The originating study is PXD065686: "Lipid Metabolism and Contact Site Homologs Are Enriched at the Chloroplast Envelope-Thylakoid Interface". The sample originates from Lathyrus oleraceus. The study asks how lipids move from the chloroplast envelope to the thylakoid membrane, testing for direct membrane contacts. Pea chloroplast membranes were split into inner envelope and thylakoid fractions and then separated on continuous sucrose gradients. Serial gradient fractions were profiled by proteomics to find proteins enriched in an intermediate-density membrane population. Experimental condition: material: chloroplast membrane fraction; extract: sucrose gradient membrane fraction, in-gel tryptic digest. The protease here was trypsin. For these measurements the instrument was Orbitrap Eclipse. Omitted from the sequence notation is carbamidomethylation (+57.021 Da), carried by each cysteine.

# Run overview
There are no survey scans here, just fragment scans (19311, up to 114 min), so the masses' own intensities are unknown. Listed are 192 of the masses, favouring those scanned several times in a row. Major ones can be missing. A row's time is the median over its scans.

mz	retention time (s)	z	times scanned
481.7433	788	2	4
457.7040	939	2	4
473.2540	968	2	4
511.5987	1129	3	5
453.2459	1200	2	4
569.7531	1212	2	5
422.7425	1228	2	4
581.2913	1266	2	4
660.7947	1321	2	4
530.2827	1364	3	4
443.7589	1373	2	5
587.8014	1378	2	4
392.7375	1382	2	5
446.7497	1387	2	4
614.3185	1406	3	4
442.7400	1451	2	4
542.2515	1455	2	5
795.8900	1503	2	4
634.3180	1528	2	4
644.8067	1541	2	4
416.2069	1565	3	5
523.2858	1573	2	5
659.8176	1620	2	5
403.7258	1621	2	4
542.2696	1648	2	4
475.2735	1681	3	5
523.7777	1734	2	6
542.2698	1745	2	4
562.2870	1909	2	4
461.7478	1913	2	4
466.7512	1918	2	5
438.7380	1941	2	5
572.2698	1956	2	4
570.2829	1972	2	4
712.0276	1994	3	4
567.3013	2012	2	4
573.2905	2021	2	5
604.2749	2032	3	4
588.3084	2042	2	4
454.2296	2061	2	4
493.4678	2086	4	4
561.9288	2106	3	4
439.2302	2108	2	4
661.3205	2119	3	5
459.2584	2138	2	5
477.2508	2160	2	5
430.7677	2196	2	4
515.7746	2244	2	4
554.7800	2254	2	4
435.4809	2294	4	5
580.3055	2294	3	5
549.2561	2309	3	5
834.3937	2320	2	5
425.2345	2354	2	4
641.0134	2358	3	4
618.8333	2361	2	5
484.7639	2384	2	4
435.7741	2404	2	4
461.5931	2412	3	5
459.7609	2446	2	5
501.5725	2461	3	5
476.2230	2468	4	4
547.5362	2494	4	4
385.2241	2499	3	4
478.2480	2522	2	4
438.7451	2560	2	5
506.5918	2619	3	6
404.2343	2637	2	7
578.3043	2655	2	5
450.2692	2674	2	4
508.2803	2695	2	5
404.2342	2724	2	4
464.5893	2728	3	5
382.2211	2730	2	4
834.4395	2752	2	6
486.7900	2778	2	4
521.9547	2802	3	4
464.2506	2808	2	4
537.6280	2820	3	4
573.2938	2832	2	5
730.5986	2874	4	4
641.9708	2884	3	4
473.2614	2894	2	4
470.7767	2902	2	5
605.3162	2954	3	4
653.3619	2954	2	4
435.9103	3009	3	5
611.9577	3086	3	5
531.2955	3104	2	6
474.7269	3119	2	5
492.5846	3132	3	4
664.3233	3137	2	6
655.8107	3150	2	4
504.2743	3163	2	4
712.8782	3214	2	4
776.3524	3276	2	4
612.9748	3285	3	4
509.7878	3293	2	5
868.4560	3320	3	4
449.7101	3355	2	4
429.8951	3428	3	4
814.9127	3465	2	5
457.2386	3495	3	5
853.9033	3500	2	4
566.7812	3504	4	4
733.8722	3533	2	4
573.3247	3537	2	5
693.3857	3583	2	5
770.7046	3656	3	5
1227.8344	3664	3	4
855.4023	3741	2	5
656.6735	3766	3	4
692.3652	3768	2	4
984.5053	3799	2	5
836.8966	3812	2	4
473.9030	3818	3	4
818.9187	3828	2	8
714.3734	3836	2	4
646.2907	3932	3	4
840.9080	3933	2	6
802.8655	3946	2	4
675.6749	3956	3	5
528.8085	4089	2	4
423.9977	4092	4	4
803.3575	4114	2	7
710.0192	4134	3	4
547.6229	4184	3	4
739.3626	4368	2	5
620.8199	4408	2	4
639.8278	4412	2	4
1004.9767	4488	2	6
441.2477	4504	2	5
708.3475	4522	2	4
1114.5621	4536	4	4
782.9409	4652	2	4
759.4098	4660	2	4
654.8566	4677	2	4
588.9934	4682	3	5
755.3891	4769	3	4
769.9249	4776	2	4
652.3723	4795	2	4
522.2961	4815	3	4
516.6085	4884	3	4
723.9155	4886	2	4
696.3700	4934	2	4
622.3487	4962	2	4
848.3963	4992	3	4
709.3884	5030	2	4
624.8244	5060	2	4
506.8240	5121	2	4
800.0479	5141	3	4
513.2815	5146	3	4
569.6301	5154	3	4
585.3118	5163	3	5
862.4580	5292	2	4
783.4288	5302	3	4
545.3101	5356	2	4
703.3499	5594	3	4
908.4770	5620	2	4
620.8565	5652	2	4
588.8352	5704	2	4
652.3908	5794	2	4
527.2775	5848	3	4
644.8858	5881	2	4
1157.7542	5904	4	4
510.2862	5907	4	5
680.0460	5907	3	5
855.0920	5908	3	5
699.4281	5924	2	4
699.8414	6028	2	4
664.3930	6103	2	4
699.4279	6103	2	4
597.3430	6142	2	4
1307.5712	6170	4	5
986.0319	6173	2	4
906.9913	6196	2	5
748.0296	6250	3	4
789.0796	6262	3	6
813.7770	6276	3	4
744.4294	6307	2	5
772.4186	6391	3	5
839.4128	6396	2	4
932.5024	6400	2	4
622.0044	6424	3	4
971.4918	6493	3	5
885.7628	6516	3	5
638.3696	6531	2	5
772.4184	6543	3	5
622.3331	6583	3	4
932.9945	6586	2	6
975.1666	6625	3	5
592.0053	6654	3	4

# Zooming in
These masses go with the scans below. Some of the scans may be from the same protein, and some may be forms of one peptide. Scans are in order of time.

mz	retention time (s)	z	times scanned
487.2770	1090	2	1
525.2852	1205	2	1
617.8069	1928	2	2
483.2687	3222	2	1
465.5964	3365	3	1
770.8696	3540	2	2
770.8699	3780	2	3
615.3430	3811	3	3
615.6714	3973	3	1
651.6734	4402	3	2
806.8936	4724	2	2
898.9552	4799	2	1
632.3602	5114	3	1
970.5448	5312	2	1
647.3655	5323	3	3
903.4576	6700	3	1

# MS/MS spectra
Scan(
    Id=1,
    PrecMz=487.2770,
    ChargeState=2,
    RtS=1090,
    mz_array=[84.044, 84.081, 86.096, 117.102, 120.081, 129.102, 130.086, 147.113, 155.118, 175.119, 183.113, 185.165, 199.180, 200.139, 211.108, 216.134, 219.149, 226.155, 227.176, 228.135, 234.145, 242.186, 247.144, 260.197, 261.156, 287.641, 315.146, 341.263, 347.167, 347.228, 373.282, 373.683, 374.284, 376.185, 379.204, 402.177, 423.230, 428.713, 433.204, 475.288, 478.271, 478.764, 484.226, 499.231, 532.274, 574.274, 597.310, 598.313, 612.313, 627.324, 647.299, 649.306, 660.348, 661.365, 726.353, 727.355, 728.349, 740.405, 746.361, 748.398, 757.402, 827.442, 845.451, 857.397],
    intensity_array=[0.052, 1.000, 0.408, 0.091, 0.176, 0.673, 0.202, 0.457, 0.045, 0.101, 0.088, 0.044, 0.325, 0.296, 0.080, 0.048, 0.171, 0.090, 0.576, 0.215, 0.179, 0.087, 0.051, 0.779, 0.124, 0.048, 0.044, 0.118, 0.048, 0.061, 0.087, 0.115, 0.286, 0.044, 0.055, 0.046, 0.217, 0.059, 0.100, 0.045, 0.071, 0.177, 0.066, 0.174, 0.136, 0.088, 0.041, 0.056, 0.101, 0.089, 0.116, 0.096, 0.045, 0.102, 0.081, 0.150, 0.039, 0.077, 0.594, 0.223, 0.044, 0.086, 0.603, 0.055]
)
Fragment assignments:
147.113,y1 +K
234.145,y2 +S
347.228,y3 +I
475.288,y4 +Q
661.365,y5 +W
748.398,y6 +S
845.451,y7 +P
423.230,y7²⁺
226.155,b2 +KP
627.324,b5 +SWQ
740.405,b6 +I
827.442,b7 +S
129.102,y1-H2O
130.086,y1-NH3
216.134,y2-H2O
478.271,precursor-H2O²⁺
478.764,precursor-NH3²⁺
402.177,int. SWQ
499.231,int. PSWQ
612.313,int. PSWQI
84.044,immonium Q-NH3
84.081,immonium K-NH3
86.096,immonium L/I
Suggested sequence: KPSWQISK
Posterior probability: 0.99
Further peaks fit a co-eluting peptide: VQVDVGDNK (2+), giving b2 228.135, y2 261.156, y3 376.185, y4 433.204, y5 532.274, y6 647.299

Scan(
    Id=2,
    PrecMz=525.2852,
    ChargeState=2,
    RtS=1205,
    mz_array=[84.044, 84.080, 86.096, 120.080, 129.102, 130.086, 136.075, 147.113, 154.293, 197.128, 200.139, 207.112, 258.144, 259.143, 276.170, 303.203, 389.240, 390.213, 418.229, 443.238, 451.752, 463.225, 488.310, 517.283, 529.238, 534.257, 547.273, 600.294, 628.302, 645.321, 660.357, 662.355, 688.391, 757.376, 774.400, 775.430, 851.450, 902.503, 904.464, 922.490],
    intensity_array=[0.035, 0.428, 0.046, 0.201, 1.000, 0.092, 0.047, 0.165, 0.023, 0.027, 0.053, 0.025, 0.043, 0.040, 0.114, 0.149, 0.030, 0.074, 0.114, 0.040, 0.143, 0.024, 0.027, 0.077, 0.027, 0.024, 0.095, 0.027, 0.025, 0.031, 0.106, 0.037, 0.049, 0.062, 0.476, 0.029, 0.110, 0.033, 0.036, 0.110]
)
Fragment assignments:
147.113,y1 +K
303.203,y3 +GV
418.229,y4 +N[Deamidated]
547.273,y5 +E
660.357,y6 +I
774.400,y7 +N
902.503,y8 +K
451.752,y8²⁺
276.170,b2 +FK
390.213,b3 +N
129.102,y1-H2O
130.086,y1-NH3
757.376,y7-NH3
443.238,y8-NH3²⁺
259.143,b2-NH3
84.044,immonium E-H2O
84.080,immonium K-NH3
86.096,immonium L/I
120.080,immonium F
Suggested sequence: FKNIEN[Deamidated]GVK
Posterior probability: 0.99

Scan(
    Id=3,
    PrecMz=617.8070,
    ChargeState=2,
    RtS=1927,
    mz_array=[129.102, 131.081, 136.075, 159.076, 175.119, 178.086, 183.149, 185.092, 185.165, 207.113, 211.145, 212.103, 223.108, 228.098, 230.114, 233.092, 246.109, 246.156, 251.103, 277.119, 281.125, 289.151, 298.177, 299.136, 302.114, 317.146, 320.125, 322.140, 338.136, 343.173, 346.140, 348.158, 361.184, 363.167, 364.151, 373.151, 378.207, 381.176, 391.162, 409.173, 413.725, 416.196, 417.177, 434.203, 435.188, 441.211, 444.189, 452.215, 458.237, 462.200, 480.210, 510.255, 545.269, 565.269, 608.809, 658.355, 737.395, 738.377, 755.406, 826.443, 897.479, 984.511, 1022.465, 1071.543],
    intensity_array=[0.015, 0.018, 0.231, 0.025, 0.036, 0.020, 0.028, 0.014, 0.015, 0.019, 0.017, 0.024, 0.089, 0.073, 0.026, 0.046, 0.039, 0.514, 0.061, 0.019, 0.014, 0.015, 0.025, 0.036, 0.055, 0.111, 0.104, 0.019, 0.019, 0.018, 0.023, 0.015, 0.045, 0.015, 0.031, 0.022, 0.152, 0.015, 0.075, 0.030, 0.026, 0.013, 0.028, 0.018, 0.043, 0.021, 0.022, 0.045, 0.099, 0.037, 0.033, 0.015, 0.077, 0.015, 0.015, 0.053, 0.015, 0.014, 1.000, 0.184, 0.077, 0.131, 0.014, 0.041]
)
Fragment assignments:
175.119,y1 +R
246.156,y2 +A
361.184,y3 +N[Deamidated]
458.237,y4 +P
545.269,y5 +S
658.355,y6 +L
755.406,y7 +P
378.207,y7²⁺
826.443,y8 +A
413.725,y8²⁺
897.479,y9 +A
984.511,y10 +S
1071.543,y11 +S
251.103,b2 +YS
338.136,b3 +S
409.173,b4 +A
480.210,b5 +A
343.173,y3-H2O
441.211,y4-NH3
737.395,y7-H2O
738.377,y7-NH3
233.092,b2-H2O
320.125,b3-H2O
391.162,b4-H2O
462.200,b5-H2O
223.108,a2
381.176,a4
452.215,a5
131.081,int. SA-CO
159.076,int. SA
183.149,int. PL-CO
185.092,int. SP
211.145,int. PL
212.103,int. SAA-H2O
228.098,int. SSA-H2O
230.114,int. SAA
246.109,int. SSA
298.177,int. PLS
317.146,int. SSAA
510.255,int. PLSPN[Deamidated]
136.075,immonium Y
Suggested sequence: YSSAAPLSPN[Deamidated]AR
Posterior probability: 0.99

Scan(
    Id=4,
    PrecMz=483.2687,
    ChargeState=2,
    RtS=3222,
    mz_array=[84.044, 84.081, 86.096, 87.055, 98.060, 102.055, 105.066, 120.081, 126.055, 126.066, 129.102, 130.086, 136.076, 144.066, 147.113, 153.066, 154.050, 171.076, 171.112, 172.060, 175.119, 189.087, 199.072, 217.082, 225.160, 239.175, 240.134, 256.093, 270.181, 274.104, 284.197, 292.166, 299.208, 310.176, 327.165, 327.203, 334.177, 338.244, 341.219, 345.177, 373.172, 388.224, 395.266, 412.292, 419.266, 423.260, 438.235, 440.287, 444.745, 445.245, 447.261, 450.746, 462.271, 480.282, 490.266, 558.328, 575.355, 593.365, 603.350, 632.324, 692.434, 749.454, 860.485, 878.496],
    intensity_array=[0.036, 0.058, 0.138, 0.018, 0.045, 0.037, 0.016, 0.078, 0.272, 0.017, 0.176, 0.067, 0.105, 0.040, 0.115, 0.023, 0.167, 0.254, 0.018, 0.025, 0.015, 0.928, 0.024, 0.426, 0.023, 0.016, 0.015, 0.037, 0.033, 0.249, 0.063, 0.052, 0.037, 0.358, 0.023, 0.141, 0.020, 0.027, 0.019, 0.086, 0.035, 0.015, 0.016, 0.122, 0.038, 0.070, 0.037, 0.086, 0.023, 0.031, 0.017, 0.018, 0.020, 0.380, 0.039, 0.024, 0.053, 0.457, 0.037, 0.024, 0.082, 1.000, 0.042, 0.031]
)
Fragment assignments:
147.113,y1 +K
310.176,y2 +Y
423.260,y3 +L
480.282,y4 +G
593.365,y5 +L
692.434,y6 +V
749.454,y7 +G
878.496,y8 +E
217.082,b2 +SE
274.104,b3 +G
373.172,b4 +V
129.102,y1-H2O
130.086,y1-NH3
292.166,y2-H2O
462.271,y4-H2O
860.485,y8-H2O
199.072,b2-H2O
256.093,b3-H2O
189.087,a2
345.177,a4
171.112,int. LG
270.181,int. GVL
284.197,int. LGL
327.203,int. GVLG
334.177,int. GLY
447.261,int. LGLY
84.044,immonium E-H2O
84.081,immonium K-NH3
86.096,immonium L/I
102.055,immonium E
136.076,immonium Y
Suggested sequence: SEGVLGLYK
Posterior probability: 0.99

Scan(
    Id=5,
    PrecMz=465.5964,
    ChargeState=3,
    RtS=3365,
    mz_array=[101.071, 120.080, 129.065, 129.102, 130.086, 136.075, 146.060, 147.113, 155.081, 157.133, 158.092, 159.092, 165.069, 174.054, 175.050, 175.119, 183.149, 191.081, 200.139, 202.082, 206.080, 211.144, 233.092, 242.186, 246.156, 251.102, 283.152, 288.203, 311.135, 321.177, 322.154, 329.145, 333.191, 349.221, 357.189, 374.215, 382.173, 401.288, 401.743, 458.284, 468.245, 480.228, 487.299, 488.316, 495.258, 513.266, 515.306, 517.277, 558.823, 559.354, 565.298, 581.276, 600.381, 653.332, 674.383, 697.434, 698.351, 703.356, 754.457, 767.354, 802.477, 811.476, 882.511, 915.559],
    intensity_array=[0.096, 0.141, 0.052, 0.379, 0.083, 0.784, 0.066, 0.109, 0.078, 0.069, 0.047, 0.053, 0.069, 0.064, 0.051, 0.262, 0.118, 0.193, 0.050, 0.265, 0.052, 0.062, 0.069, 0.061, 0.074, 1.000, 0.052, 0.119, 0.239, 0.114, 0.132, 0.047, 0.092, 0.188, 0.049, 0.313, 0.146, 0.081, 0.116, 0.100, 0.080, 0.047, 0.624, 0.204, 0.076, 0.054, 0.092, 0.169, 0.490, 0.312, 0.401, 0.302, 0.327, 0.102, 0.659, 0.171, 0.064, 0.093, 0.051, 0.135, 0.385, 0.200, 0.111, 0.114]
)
Fragment assignments:
175.119,y1 +R
246.156,y2 +A
374.215,y3 +Q
487.299,y4 +I
600.381,y5 +L
697.434,y6 +P
349.221,y6²⁺
754.457,y7 +G
811.476,y8 +G
882.511,y9 +A
329.145,b3 +Q[Deamidated]AQ
513.266,b5 +AL
698.351,b8 +AGG
158.092,y1-NH3
357.189,y3-NH3
311.135,b3-H2O
382.173,b4-H2O
495.258,b5-H2O
101.071,immonium Q
Suggested sequence: Q[Deamidated]AQALAGGPLIQAR
Posterior probability: 0.65
Close rivals: QAQ[Deamidated]ALAGGPLIQAR - 0.30
The peaks do not settle the modification site.

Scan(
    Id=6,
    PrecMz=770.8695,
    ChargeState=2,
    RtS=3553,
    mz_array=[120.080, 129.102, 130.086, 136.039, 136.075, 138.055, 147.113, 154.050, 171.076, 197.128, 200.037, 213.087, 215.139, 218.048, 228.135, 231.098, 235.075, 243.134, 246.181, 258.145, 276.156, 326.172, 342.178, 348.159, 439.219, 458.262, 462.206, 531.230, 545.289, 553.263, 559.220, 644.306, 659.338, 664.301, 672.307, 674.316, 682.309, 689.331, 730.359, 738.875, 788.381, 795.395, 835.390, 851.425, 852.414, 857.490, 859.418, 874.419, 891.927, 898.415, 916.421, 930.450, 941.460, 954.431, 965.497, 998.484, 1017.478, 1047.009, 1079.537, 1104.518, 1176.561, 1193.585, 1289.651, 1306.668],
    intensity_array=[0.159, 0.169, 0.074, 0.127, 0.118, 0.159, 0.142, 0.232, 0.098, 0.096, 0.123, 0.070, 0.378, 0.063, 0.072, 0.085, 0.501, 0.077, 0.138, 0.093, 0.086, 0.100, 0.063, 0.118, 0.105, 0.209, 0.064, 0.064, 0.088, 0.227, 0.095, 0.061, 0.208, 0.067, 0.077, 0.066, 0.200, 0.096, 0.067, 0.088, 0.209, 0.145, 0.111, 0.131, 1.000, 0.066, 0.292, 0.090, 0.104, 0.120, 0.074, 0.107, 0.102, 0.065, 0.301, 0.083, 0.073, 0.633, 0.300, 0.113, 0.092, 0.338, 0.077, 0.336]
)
Fragment assignments:
147.113,y1 +K
276.156,y2 +E
439.219,y3 +Y
553.263,y4 +N
682.309,y5 +Q[Deamidated]
795.395,y6 +L
852.414,y7 +G
965.497,y8 +L
1079.537,y9 +N
1193.585,y10 +N
1306.668,y11 +L
235.075,b2 +SM[Oxidation]
348.159,b3 +L
462.206,b4 +N
689.331,b6 +NL
129.102,y1-H2O
130.086,y1-NH3
258.145,y2-H2O
664.301,y5-H2O
835.390,y7-NH3
1176.561,y10-NH3
1289.651,y11-NH3
171.076,b2-CH4SO
559.220,b5-NH3
672.307,b6-NH3
738.875,precursor-CH4SO²⁺
215.139,int. LQ[Deamidated]-CO
228.135,int. LN
243.134,int. LQ[Deamidated]
342.178,int. LNN
136.075,immonium Y
Suggested sequence: SM[Oxidation]LNNLGLQ[Deamidated]NYEK
Posterior probability: 0.95

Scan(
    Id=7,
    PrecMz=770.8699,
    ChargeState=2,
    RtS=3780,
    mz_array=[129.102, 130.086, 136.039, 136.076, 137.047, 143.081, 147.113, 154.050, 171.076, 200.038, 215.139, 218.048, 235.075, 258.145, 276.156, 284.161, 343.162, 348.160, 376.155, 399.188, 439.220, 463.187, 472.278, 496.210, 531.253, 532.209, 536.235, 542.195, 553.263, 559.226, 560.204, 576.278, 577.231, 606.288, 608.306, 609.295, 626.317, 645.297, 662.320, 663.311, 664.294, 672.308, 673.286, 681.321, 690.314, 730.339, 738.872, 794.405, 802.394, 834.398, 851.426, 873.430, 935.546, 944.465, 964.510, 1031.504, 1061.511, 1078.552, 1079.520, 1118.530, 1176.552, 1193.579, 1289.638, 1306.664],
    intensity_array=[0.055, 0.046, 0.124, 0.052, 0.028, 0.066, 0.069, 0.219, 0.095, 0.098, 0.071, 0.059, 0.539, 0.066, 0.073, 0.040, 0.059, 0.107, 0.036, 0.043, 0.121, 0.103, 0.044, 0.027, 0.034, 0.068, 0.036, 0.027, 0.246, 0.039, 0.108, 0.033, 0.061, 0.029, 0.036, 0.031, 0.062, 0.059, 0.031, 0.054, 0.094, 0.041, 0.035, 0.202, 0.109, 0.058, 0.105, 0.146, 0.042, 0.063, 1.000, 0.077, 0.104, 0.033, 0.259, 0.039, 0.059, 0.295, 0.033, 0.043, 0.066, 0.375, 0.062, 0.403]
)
The same precursor as scan 6, but 4 min later. A modification may sit on another residue here, which would move the fragments between the two sites. Recurring here: scan 6's b2, b3, y1, y2, y3, y4, y10 and y11.
Fragment assignments:
147.113,y1 +K
276.156,y2 +E
439.220,y3 +Y
553.263,y4 +N
681.321,y5 +Q
794.405,y6 +L
851.426,y7 +G
964.510,y8 +L
1078.552,y9 +N
1193.579,y10 +N[Deamidated]
1306.664,y11 +L
235.075,b2 +SM[Oxidation]
348.160,b3 +L
463.187,b4 +N[Deamidated]
577.231,b5 +N
690.314,b6 +L
129.102,y1-H2O
130.086,y1-NH3
258.145,y2-H2O
536.235,y4-NH3
663.311,y5-H2O
664.294,y5-NH3
834.398,y7-NH3
1176.552,y10-NH3
1289.638,y11-NH3
171.076,b2-CH4SO
284.161,b3-CH4SO
399.188,b4-CH4SO
560.204,b5-NH3
626.317,b6-CH4SO
672.308,b6-H2O
673.286,b6-NH3
662.320,a6
738.872,precursor-CH4SO²⁺
343.162,int. LN[Deamidated]N
376.155,int. M[Oxidation]LN[Deamidated]
136.076,immonium Y
Suggested sequence: SM[Oxidation]LN[Deamidated]NLGLQNYEK
Posterior probability: 0.99

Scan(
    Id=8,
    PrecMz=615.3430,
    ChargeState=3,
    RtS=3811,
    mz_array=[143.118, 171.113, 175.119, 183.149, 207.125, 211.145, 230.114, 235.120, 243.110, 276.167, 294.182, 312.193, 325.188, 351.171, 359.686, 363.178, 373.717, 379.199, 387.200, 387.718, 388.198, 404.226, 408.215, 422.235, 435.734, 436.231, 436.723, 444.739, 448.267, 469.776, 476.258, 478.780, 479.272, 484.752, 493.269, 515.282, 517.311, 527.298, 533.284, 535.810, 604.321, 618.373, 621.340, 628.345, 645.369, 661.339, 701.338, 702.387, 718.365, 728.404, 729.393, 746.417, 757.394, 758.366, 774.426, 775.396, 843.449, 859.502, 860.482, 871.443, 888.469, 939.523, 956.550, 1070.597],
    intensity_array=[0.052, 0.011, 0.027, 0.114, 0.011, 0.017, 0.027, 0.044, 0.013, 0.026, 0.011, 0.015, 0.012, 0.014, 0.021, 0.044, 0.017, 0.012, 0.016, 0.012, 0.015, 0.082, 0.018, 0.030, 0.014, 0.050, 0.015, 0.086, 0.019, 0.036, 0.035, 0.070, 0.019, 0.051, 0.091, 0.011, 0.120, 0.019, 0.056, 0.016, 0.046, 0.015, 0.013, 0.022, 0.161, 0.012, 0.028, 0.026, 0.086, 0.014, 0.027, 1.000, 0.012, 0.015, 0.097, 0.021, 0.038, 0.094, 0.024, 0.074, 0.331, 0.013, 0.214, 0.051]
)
Fragment assignments:
175.119,y1 +R
276.167,y2 +T
404.226,y3 +Q
517.311,y4 +I
645.369,y5 +Q
746.417,y6 +T
859.502,y7 +I
956.550,y8 +P
478.780,y8²⁺
1070.597,y9 +N
171.113,b2 +GL
533.284,b5 +PHQ
774.426,b7 +IQ
387.718,b7²⁺
888.469,b8 +N
444.739,b8²⁺
493.269,b9²⁺ +P
387.200,y3-NH3
728.404,y6-H2O
729.393,y6-NH3
939.523,y8-NH3
469.776,y8-H2O²⁺
757.394,b7-NH3
379.199,b7-NH3²⁺
871.443,b8-NH3
435.734,b8-H2O²⁺
484.752,b9-NH3²⁺
143.118,a2
183.149,int. LP-CO
207.125,int. PH-CO
211.145,int. LP
230.114,int. TQ
235.120,int. PH
243.110,int. QN
294.182,int. PIT-H2O
312.193,int. PIT
325.188,int. NPI
363.178,int. PHQ
604.321,int. PHQIQ
718.365,int. PHQIQN
Suggested sequence: GLPHQIQNPITQIQTR
Posterior probability: 0.99

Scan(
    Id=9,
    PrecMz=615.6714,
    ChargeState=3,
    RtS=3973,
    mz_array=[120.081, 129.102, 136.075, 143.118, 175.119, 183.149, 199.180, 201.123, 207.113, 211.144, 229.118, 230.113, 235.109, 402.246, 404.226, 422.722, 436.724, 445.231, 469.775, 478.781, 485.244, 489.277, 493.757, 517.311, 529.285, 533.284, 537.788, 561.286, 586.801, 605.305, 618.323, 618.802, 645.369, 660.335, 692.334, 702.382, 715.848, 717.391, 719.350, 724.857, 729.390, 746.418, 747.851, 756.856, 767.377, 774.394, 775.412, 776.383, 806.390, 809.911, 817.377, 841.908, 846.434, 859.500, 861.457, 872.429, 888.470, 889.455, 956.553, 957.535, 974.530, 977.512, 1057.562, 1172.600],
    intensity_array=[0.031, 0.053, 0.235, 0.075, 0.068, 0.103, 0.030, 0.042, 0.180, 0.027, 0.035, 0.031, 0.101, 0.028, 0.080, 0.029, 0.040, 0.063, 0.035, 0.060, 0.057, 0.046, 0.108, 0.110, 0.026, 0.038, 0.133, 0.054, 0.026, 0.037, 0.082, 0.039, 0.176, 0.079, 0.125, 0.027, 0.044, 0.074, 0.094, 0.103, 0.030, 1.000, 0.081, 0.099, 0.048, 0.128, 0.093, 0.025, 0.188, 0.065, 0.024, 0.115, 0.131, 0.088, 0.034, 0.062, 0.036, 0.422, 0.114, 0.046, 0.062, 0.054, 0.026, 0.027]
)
Compared with scan 8, this peptide measures about 0.99 Da heavier. The peaks in common include scan 8's y1, y3, y4, y5, y6, y7, y8 and y8²⁺. Shifted by that mass, divided by the ion's charge: that scan's b7 to 775.412, b8 to 889.455, b8²⁺ to 445.231, b9²⁺ to 493.757.
Fragment assignments:
175.119,y1 +R
404.226,y3 +QT
517.311,y4 +I
645.369,y5 +Q
746.418,y6 +T
859.500,y7 +I
956.553,y8 +P
478.781,y8²⁺
533.284,b5
775.412,b7 +IQ[Deamidated]
889.455,b8 +N
445.231,b8²⁺
493.757,b9²⁺ +P
729.390,y6-NH3
469.775,y8-H2O²⁺
872.429,b8-NH3
485.244,b9-NH3²⁺
143.118,a2
861.457,a8
183.149,int. LP-CO
211.144,int. LP
230.113,int. TQ
605.305,int. PHQIQ[Deamidated]
719.350,int. PHQIQ[Deamidated]N
Suggested sequence: GLPHQIQ[Deamidated]NPITQIQTR
Posterior probability: 0.85
Close rivals: GLPHQ[Deamidated]IQNPITQIQTR - 0.05
The peaks do not settle the modification site.

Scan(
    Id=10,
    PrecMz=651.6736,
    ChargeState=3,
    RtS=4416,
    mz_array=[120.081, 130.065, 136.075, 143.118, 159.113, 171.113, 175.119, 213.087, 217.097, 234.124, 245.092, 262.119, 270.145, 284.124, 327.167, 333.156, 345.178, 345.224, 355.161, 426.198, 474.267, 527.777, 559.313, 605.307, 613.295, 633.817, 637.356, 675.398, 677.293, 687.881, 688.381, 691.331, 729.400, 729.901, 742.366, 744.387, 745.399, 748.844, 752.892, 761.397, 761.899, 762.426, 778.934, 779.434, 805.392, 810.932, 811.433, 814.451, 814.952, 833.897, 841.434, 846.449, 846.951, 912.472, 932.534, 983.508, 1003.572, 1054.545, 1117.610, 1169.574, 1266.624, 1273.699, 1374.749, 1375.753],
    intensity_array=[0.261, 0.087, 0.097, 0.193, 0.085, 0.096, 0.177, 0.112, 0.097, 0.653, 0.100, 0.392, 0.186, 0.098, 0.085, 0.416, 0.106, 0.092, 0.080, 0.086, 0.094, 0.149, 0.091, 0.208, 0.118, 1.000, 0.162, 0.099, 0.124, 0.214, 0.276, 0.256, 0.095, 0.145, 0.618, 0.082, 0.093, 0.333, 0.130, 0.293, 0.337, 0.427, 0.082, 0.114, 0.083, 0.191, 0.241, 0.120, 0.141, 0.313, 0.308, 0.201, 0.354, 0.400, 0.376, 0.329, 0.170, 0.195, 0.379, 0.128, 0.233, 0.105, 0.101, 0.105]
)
Fragment assignments:
175.119,y1 +R
675.398,y5
762.426,y6 +S
932.534,y8 +GI
1003.572,y9 +A
1117.610,y10 +N
559.313,y10²⁺
1273.699,y12 +GV
637.356,y12²⁺
1374.749,y13 +T
687.881,y13²⁺
761.397,y14²⁺ +M[Oxidation]
810.932,y15²⁺ +V
846.449,y16²⁺ +A
262.119,b2 +NF
333.156,b3 +A
745.399,y6-NH3
729.400,y14-CH4SO²⁺
752.892,y14-NH3²⁺
778.934,y15-CH4SO²⁺
814.451,y16-CH4SO²⁺
245.092,b2-NH3
234.124,a2
120.081,immonium F
688.381,y13²⁺ iso1
729.901,y14-CH4SO²⁺ iso1
761.899,y14²⁺ iso1
779.434,y15-CH4SO²⁺ iso1
811.433,y15²⁺ iso1
814.952,y16-CH4SO²⁺ iso1
846.951,y16²⁺ iso1
1375.753,y13 iso1
Suggested sequence: NFAVM[Oxidation]TGVNAGISCVLKR
Posterior probability: 0.99

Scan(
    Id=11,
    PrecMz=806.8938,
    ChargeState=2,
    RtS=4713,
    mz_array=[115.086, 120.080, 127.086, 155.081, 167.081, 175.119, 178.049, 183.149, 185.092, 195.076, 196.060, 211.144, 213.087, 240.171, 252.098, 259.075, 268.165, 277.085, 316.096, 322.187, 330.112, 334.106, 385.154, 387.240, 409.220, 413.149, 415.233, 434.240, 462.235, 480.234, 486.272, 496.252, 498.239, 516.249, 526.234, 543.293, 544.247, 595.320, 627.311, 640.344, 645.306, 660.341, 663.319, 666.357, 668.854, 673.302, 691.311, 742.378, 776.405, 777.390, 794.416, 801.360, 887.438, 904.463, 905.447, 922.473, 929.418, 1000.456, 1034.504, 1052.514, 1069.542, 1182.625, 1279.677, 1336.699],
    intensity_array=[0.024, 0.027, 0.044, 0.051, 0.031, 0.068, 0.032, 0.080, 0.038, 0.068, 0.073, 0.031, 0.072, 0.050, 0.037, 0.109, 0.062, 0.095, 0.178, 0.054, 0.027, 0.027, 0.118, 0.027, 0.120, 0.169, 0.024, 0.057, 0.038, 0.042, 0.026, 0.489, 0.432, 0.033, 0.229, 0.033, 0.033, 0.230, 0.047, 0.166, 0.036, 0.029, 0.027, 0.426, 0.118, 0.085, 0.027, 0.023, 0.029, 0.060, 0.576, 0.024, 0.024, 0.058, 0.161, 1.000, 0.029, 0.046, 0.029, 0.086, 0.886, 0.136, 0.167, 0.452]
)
Fragment assignments:
175.119,y1 +R
322.187,y2 +F
409.220,y3 +S
496.252,y4 +S
595.320,y5 +V
666.357,y6 +A
794.416,y7 +Q
922.473,y8 +Q
1069.542,y9 +F
1182.625,y10 +L
1279.677,y11 +P
640.344,y11²⁺
1336.699,y12 +G
668.854,y12²⁺
742.378,y13²⁺ +M[Oxidation]
277.085,b2 +EM[Oxidation]
334.106,b3 +G
544.247,b5 +PL
691.311,b6 +F
776.405,y7-H2O
777.390,y7-NH3
904.463,y8-H2O
905.447,y8-NH3
1052.514,y9-NH3
660.341,y12-NH3²⁺
213.087,b2-CH4SO
259.075,b2-H2O
316.096,b3-H2O
413.149,b4-H2O
526.234,b5-H2O
627.311,b6-CH4SO
673.302,b6-H2O
801.360,b7-H2O
929.418,b8-H2O
1000.456,b9-H2O
516.249,a5
663.319,a6
127.086,int. GP-CO
155.081,int. GP
183.149,int. PL-CO
211.144,int. PL
268.165,int. GPL
415.233,int. GPLF
486.272,int. PLFQ
120.080,immonium F
Suggested sequence: EM[Oxidation]GPLFQQAVSSFR
Posterior probability: 0.99

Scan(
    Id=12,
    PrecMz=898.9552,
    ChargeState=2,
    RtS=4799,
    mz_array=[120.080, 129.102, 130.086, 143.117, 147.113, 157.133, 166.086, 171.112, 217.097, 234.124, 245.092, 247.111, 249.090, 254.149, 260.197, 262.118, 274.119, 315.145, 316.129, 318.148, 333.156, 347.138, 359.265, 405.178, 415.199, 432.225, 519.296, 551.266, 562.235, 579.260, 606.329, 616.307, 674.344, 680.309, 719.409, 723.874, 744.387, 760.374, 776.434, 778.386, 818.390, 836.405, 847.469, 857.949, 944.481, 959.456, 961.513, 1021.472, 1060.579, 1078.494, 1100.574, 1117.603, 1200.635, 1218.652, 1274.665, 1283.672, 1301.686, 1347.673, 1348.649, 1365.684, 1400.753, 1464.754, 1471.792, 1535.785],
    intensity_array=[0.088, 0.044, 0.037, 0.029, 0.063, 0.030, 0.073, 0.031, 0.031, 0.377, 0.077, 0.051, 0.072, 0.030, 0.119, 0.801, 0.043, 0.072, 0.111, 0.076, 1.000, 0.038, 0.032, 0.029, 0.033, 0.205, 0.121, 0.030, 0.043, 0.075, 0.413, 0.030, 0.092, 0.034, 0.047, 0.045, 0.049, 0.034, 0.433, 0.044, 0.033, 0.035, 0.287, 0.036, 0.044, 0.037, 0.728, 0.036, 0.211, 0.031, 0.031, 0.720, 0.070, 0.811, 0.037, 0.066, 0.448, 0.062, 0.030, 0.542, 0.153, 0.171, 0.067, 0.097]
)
Against scan 10, the neutral mass is about 156.10 Da lighter. The peaks in common include scan 10's b2 and b3. Moved by the same mass: scan 10's y5 to 519.296 (y4 here), y6 to 606.329 (y5 here), y8 to 776.434 (y7 here), y9 to 847.469 (y8 here), y10 to 961.513 (y9 here).
Fragment assignments:
147.113,y1 +K
260.197,y2 +L
359.265,y3 +V
519.296,y4 +C
606.329,y5 +S
719.409,y6 +I
776.434,y7 +G
847.469,y8 +A
961.513,y9 +N
1060.579,y10 +V
1117.603,y11 +G
1218.652,y12 +T
1365.684,y13 +M[Oxidation]
1464.754,y14 +V
1535.785,y15 +A
262.118,b2 +NF
333.156,b3 +A
432.225,b4 +V
579.260,b5 +M[Oxidation]
680.309,b6 +T
1021.472,b10
1078.494,b11 +G
129.102,y1-H2O
130.086,y1-NH3
944.481,y9-NH3
1100.574,y11-NH3
1200.635,y12-H2O
1301.686,y13-CH4SO
1347.673,y13-H2O
1348.649,y13-NH3
674.344,y13-H2O²⁺
1400.753,y14-CH4SO
723.874,y14-H2O²⁺
1471.792,y15-CH4SO
245.092,b2-NH3
315.145,b3-H2O
316.129,b3-NH3
415.199,b4-NH3
562.235,b5-NH3
616.307,b6-CH4SO
818.390,b8-H2O
234.124,a2
551.266,a5
143.117,int. AV-CO
171.112,int. AV
247.111,int. VM[Oxidation]
249.090,int. M[Oxidation]T
318.148,int. AVM[Oxidation]
347.138,int. SCV
405.178,int. VM[Oxidation]TG
120.080,immonium F
Suggested sequence: NFAVM[Oxidation]TGVNAGISCVLK
Posterior probability: 0.99

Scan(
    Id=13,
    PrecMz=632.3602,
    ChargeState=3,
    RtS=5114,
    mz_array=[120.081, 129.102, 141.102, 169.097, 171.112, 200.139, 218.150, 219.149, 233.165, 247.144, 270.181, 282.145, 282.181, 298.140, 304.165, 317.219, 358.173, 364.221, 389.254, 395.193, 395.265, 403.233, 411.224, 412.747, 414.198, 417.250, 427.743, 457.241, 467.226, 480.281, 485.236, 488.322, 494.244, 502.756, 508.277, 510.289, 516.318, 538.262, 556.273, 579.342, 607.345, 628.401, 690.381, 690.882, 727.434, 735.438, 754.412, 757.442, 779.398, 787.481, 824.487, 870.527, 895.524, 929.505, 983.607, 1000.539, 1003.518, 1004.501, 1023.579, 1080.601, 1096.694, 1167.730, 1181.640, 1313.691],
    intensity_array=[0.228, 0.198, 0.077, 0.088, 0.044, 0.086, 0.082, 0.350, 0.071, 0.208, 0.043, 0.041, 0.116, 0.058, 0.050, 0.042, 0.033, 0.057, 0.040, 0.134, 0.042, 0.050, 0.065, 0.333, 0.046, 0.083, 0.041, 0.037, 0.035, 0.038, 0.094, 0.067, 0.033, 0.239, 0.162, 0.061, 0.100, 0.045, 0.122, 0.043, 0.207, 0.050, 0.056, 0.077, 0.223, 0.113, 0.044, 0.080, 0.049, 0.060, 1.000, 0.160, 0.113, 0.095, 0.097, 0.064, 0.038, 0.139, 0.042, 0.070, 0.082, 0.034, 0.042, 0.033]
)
Fragment assignments:
218.150,y2 +KA
317.219,y3 +V
727.434,y7
364.221,y7²⁺
824.487,y8 +P
412.747,y8²⁺
895.524,y9 +A
1023.579,y11 +GA
1080.601,y12 +G
690.381,y15²⁺ +PTT
247.144,b2 +VF
403.233,b4 +VG
516.318,b5 +L
929.505,b10
1000.539,b11 +A
200.139,y2-H2O
219.149,a2
488.322,a5
141.102,int. AP-CO
169.097,int. AP
171.112,int. GL
270.181,int. VGL
298.140,int. PAE
304.165,int. FVG
395.193,int. PPAE
411.224,int. PAEI
414.198,int. PTTGG
417.250,int. FVGL
485.236,int. PTTGGA
508.277,int. PPAEI
510.289,int. PAEIV
607.345,int. PPAEIV
120.081,immonium F
690.882,y15²⁺ iso1
Suggested sequence: VFVGLPTTGGAAPPAEIVKA
Posterior probability: 0.99

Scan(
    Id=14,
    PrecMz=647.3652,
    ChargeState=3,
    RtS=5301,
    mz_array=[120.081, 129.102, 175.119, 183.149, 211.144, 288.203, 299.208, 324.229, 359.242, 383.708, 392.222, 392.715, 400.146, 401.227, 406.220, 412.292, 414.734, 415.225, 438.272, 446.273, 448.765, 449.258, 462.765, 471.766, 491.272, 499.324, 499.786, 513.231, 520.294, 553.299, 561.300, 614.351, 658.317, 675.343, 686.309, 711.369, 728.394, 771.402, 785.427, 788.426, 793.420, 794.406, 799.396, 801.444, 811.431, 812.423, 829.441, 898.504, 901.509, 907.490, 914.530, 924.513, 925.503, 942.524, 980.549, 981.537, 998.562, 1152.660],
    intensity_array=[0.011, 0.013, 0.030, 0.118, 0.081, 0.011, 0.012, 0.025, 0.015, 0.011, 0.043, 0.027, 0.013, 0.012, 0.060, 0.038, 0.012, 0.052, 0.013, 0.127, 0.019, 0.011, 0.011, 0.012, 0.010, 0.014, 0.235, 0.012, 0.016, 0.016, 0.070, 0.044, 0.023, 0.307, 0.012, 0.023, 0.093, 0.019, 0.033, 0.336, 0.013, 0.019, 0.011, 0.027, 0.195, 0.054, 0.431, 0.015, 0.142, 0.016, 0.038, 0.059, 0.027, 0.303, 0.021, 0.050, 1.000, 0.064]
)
Fragment assignments:
175.119,y1 +R
288.203,y2 +L
359.242,y3 +A
446.273,y4 +S
561.300,y5 +D
675.343,y6 +N
788.426,y7 +L
901.509,y8 +L
998.562,y9 +P
499.786,y9²⁺
299.208,b3 +KGL
412.292,b4 +L
499.324,b5 +S
614.351,b6 +D
728.394,b7 +N
829.441,b8 +T
415.225,b8²⁺
942.524,b9 +L
471.766,b9²⁺
520.294,b10²⁺ +P
1152.660,b11 +L
658.317,y6-NH3
771.402,y7-NH3
980.549,y9-H2O
981.537,y9-NH3
491.272,y9-NH3²⁺
711.369,b7-NH3
811.431,b8-H2O
812.423,b8-NH3
406.220,b8-H2O²⁺
924.513,b9-H2O
925.503,b9-NH3
462.765,b9-H2O²⁺
801.444,a8
914.530,a9
183.149,int. LP-CO
211.144,int. LP
324.229,int. LPL
438.272,int. PLLN
553.299,int. PLLND
Suggested sequence: KGLLSDNTLPLLNDSALR
Posterior probability: 0.99

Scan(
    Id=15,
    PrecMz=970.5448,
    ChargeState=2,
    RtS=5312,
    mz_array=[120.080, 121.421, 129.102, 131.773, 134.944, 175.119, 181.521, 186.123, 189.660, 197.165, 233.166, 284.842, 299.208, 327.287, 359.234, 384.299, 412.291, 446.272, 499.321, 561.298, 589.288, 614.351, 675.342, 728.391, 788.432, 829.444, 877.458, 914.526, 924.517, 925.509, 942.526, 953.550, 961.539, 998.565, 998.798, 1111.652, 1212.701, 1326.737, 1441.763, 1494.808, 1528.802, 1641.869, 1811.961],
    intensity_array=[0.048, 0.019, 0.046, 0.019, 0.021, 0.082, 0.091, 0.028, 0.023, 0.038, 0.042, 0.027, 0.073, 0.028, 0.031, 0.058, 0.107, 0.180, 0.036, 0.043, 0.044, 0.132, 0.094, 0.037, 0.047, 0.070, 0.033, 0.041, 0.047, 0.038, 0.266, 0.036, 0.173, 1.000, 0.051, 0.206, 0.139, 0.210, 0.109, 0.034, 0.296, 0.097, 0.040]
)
The same neutral mass as scan 14, in a different charge state and at about the same time. The peaks in common include scan 14's b9, y1, y3, y4, y5, y6, y7 and y9.
Fragment assignments:
175.119,y1 +R
359.234,y3 +AL
446.272,y4 +S
561.298,y5 +D
675.342,y6 +N
788.432,y7 +L
998.565,y9 +PL
1111.652,y10 +L
1212.701,y11 +T
1326.737,y12 +N
1441.763,y13 +D
1528.802,y14 +S
1641.869,y15 +L
1811.961,y17 +GL
186.123,b2 +KG
299.208,b3 +L
412.291,b4 +L
499.321,b5 +S
614.351,b6 +D
728.391,b7 +N
829.444,b8 +T
942.526,b9 +L
1494.808,b14
924.517,b9-H2O
925.509,b9-NH3
384.299,a4
914.526,a9
961.539,precursor-H2O²⁺
Suggested sequence: KGLLSDNTLPLLNDSALR
Posterior probability: 0.99

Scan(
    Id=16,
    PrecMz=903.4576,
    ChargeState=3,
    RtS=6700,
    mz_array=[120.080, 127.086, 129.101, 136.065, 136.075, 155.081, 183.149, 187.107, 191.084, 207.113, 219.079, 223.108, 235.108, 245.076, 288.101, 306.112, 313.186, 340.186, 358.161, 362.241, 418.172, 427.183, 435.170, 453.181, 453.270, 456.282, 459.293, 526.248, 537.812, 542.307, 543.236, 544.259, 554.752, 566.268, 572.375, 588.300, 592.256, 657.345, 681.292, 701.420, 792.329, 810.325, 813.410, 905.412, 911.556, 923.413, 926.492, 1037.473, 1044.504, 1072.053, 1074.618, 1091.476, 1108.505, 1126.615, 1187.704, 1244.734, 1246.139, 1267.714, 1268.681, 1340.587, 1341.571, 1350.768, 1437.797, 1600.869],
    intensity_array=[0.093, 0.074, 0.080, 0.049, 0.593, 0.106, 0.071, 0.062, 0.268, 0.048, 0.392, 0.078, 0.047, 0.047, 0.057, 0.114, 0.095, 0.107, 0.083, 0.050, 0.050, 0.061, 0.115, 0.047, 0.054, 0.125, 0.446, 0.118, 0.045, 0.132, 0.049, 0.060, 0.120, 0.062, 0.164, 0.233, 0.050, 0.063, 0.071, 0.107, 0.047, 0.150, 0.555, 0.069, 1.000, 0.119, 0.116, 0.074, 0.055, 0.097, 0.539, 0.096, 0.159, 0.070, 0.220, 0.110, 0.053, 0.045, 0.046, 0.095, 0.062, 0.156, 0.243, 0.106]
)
Fragment assignments:
362.241,y3 +SKK
459.293,y4 +P
572.375,y5 +L
701.420,y6 +E
911.556,y8 +PL
456.282,y8²⁺
1074.618,y9 +Y
537.812,y9²⁺
1187.704,y10 +L
1350.768,y11 +Y
1437.797,y12 +S
1600.869,y13 +Y
1072.053,y18²⁺
219.079,b2 +M[Oxidation]A
306.112,b3 +S
453.181,b4 +F
566.268,b5 +I
681.292,b6 +D
810.325,b7 +E
923.413,b8 +I
1037.473,b9 +N
1108.505,b10 +A
129.101,y1-H2O
155.081,b2-CH4SO
288.101,b3-H2O
435.170,b4-H2O
792.329,b7-H2O
905.412,b8-H2O
1044.504,b10-CH4SO
1091.476,b10-NH3
1340.587,b12-H2O
1341.571,b12-NH3
191.084,a2
207.113,int. SF-CO
235.108,int. SF
245.076,int. DE
313.186,int. PSK
340.186,int. PLE
358.161,int. IDE
453.270,int. PLEL
120.080,immonium F
136.075,immonium Y
Suggested sequence: M[Oxidation]ASFIDEINAYSYLYPLELPSKK
Posterior probability: 0.99

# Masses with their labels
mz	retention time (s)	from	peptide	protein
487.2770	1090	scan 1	KPSWQISK	clpP
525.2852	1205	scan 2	FKNIEN[Deamidated]GVK	SAM domain-containing protein (A0A9D4WM32)
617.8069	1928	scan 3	YSSAAPLSPN[Deamidated]AR	PsbP domain-containing protein 5 (A0A9D5AFB2)
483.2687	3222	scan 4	SEGVLGLYK	Mitochondrial phosphate carrier protein 3 (A0A9D5AZK3)
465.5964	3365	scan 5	Q[Deamidated]AQALAGGPLIQAR (site uncertain)	SAM domain-containing protein (A0A9D4WM32)
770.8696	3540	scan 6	SM[Oxidation]LNNLGLQ[Deamidated]NYEK	SAM domain-containing protein (A0A9D4WM32)
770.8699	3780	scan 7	SM[Oxidation]LN[Deamidated]NLGLQNYEK	SAM domain-containing protein (A0A9D4WM32)
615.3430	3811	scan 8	GLPHQIQNPITQIQTR	SAM domain-containing protein (A0A9D4WM32)
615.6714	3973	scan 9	GLPHQIQ[Deamidated]NPITQIQTR (site uncertain)	SAM domain-containing protein (A0A9D4WM32)
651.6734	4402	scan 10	NFAVM[Oxidation]TGVNAGISCVLKR	SAM domain-containing protein (A0A9D4WM32)
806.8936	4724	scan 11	EM[Oxidation]GPLFQQAVSSFR	PsbP domain-containing protein 5 (A0A9D5AFB2)
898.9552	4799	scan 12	NFAVM[Oxidation]TGVNAGISCVLK	SAM domain-containing protein (A0A9D4WM32)
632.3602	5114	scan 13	VFVGLPTTGGAAPPAEIVKA	Mitochondrial phosphate carrier protein 3 (A0A9D5AZK3)
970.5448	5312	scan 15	KGLLSDNTLPLLNDSALR	SAM domain-containing protein (A0A9D4WM32)
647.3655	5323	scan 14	KGLLSDNTLPLLNDSALR	SAM domain-containing protein (A0A9D4WM32)
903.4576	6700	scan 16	M[Oxidation]ASFIDEINAYSYLYPLELPSKK	PsbP domain-containing protein 5 (A0A9D5AFB2)

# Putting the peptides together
- Scans 2, 5, 6, 7, 8, 9, 10, 12, 14 and 15: 7 peptides of SAM domain-containing protein (KIW84_052208, A0A9D4WM32). These scans cover residues 17-41, 100-131, 204-216 and 220-237 of its 270 residues.
- Scans 3, 11 and 16: 3 peptides of PsbP domain-containing protein 5 (KIW84_050957, A0A9D5AFB2). These scans cover residues 267-289, 303-314 and 441-454 of its 473 residues.
- Scans 4 and 13: 2 peptides of Mitochondrial phosphate carrier protein 3 (KIW84_033143, A0A9D5AZK3). These scans cover residues 217-225 and 346-365 of its 365 residues.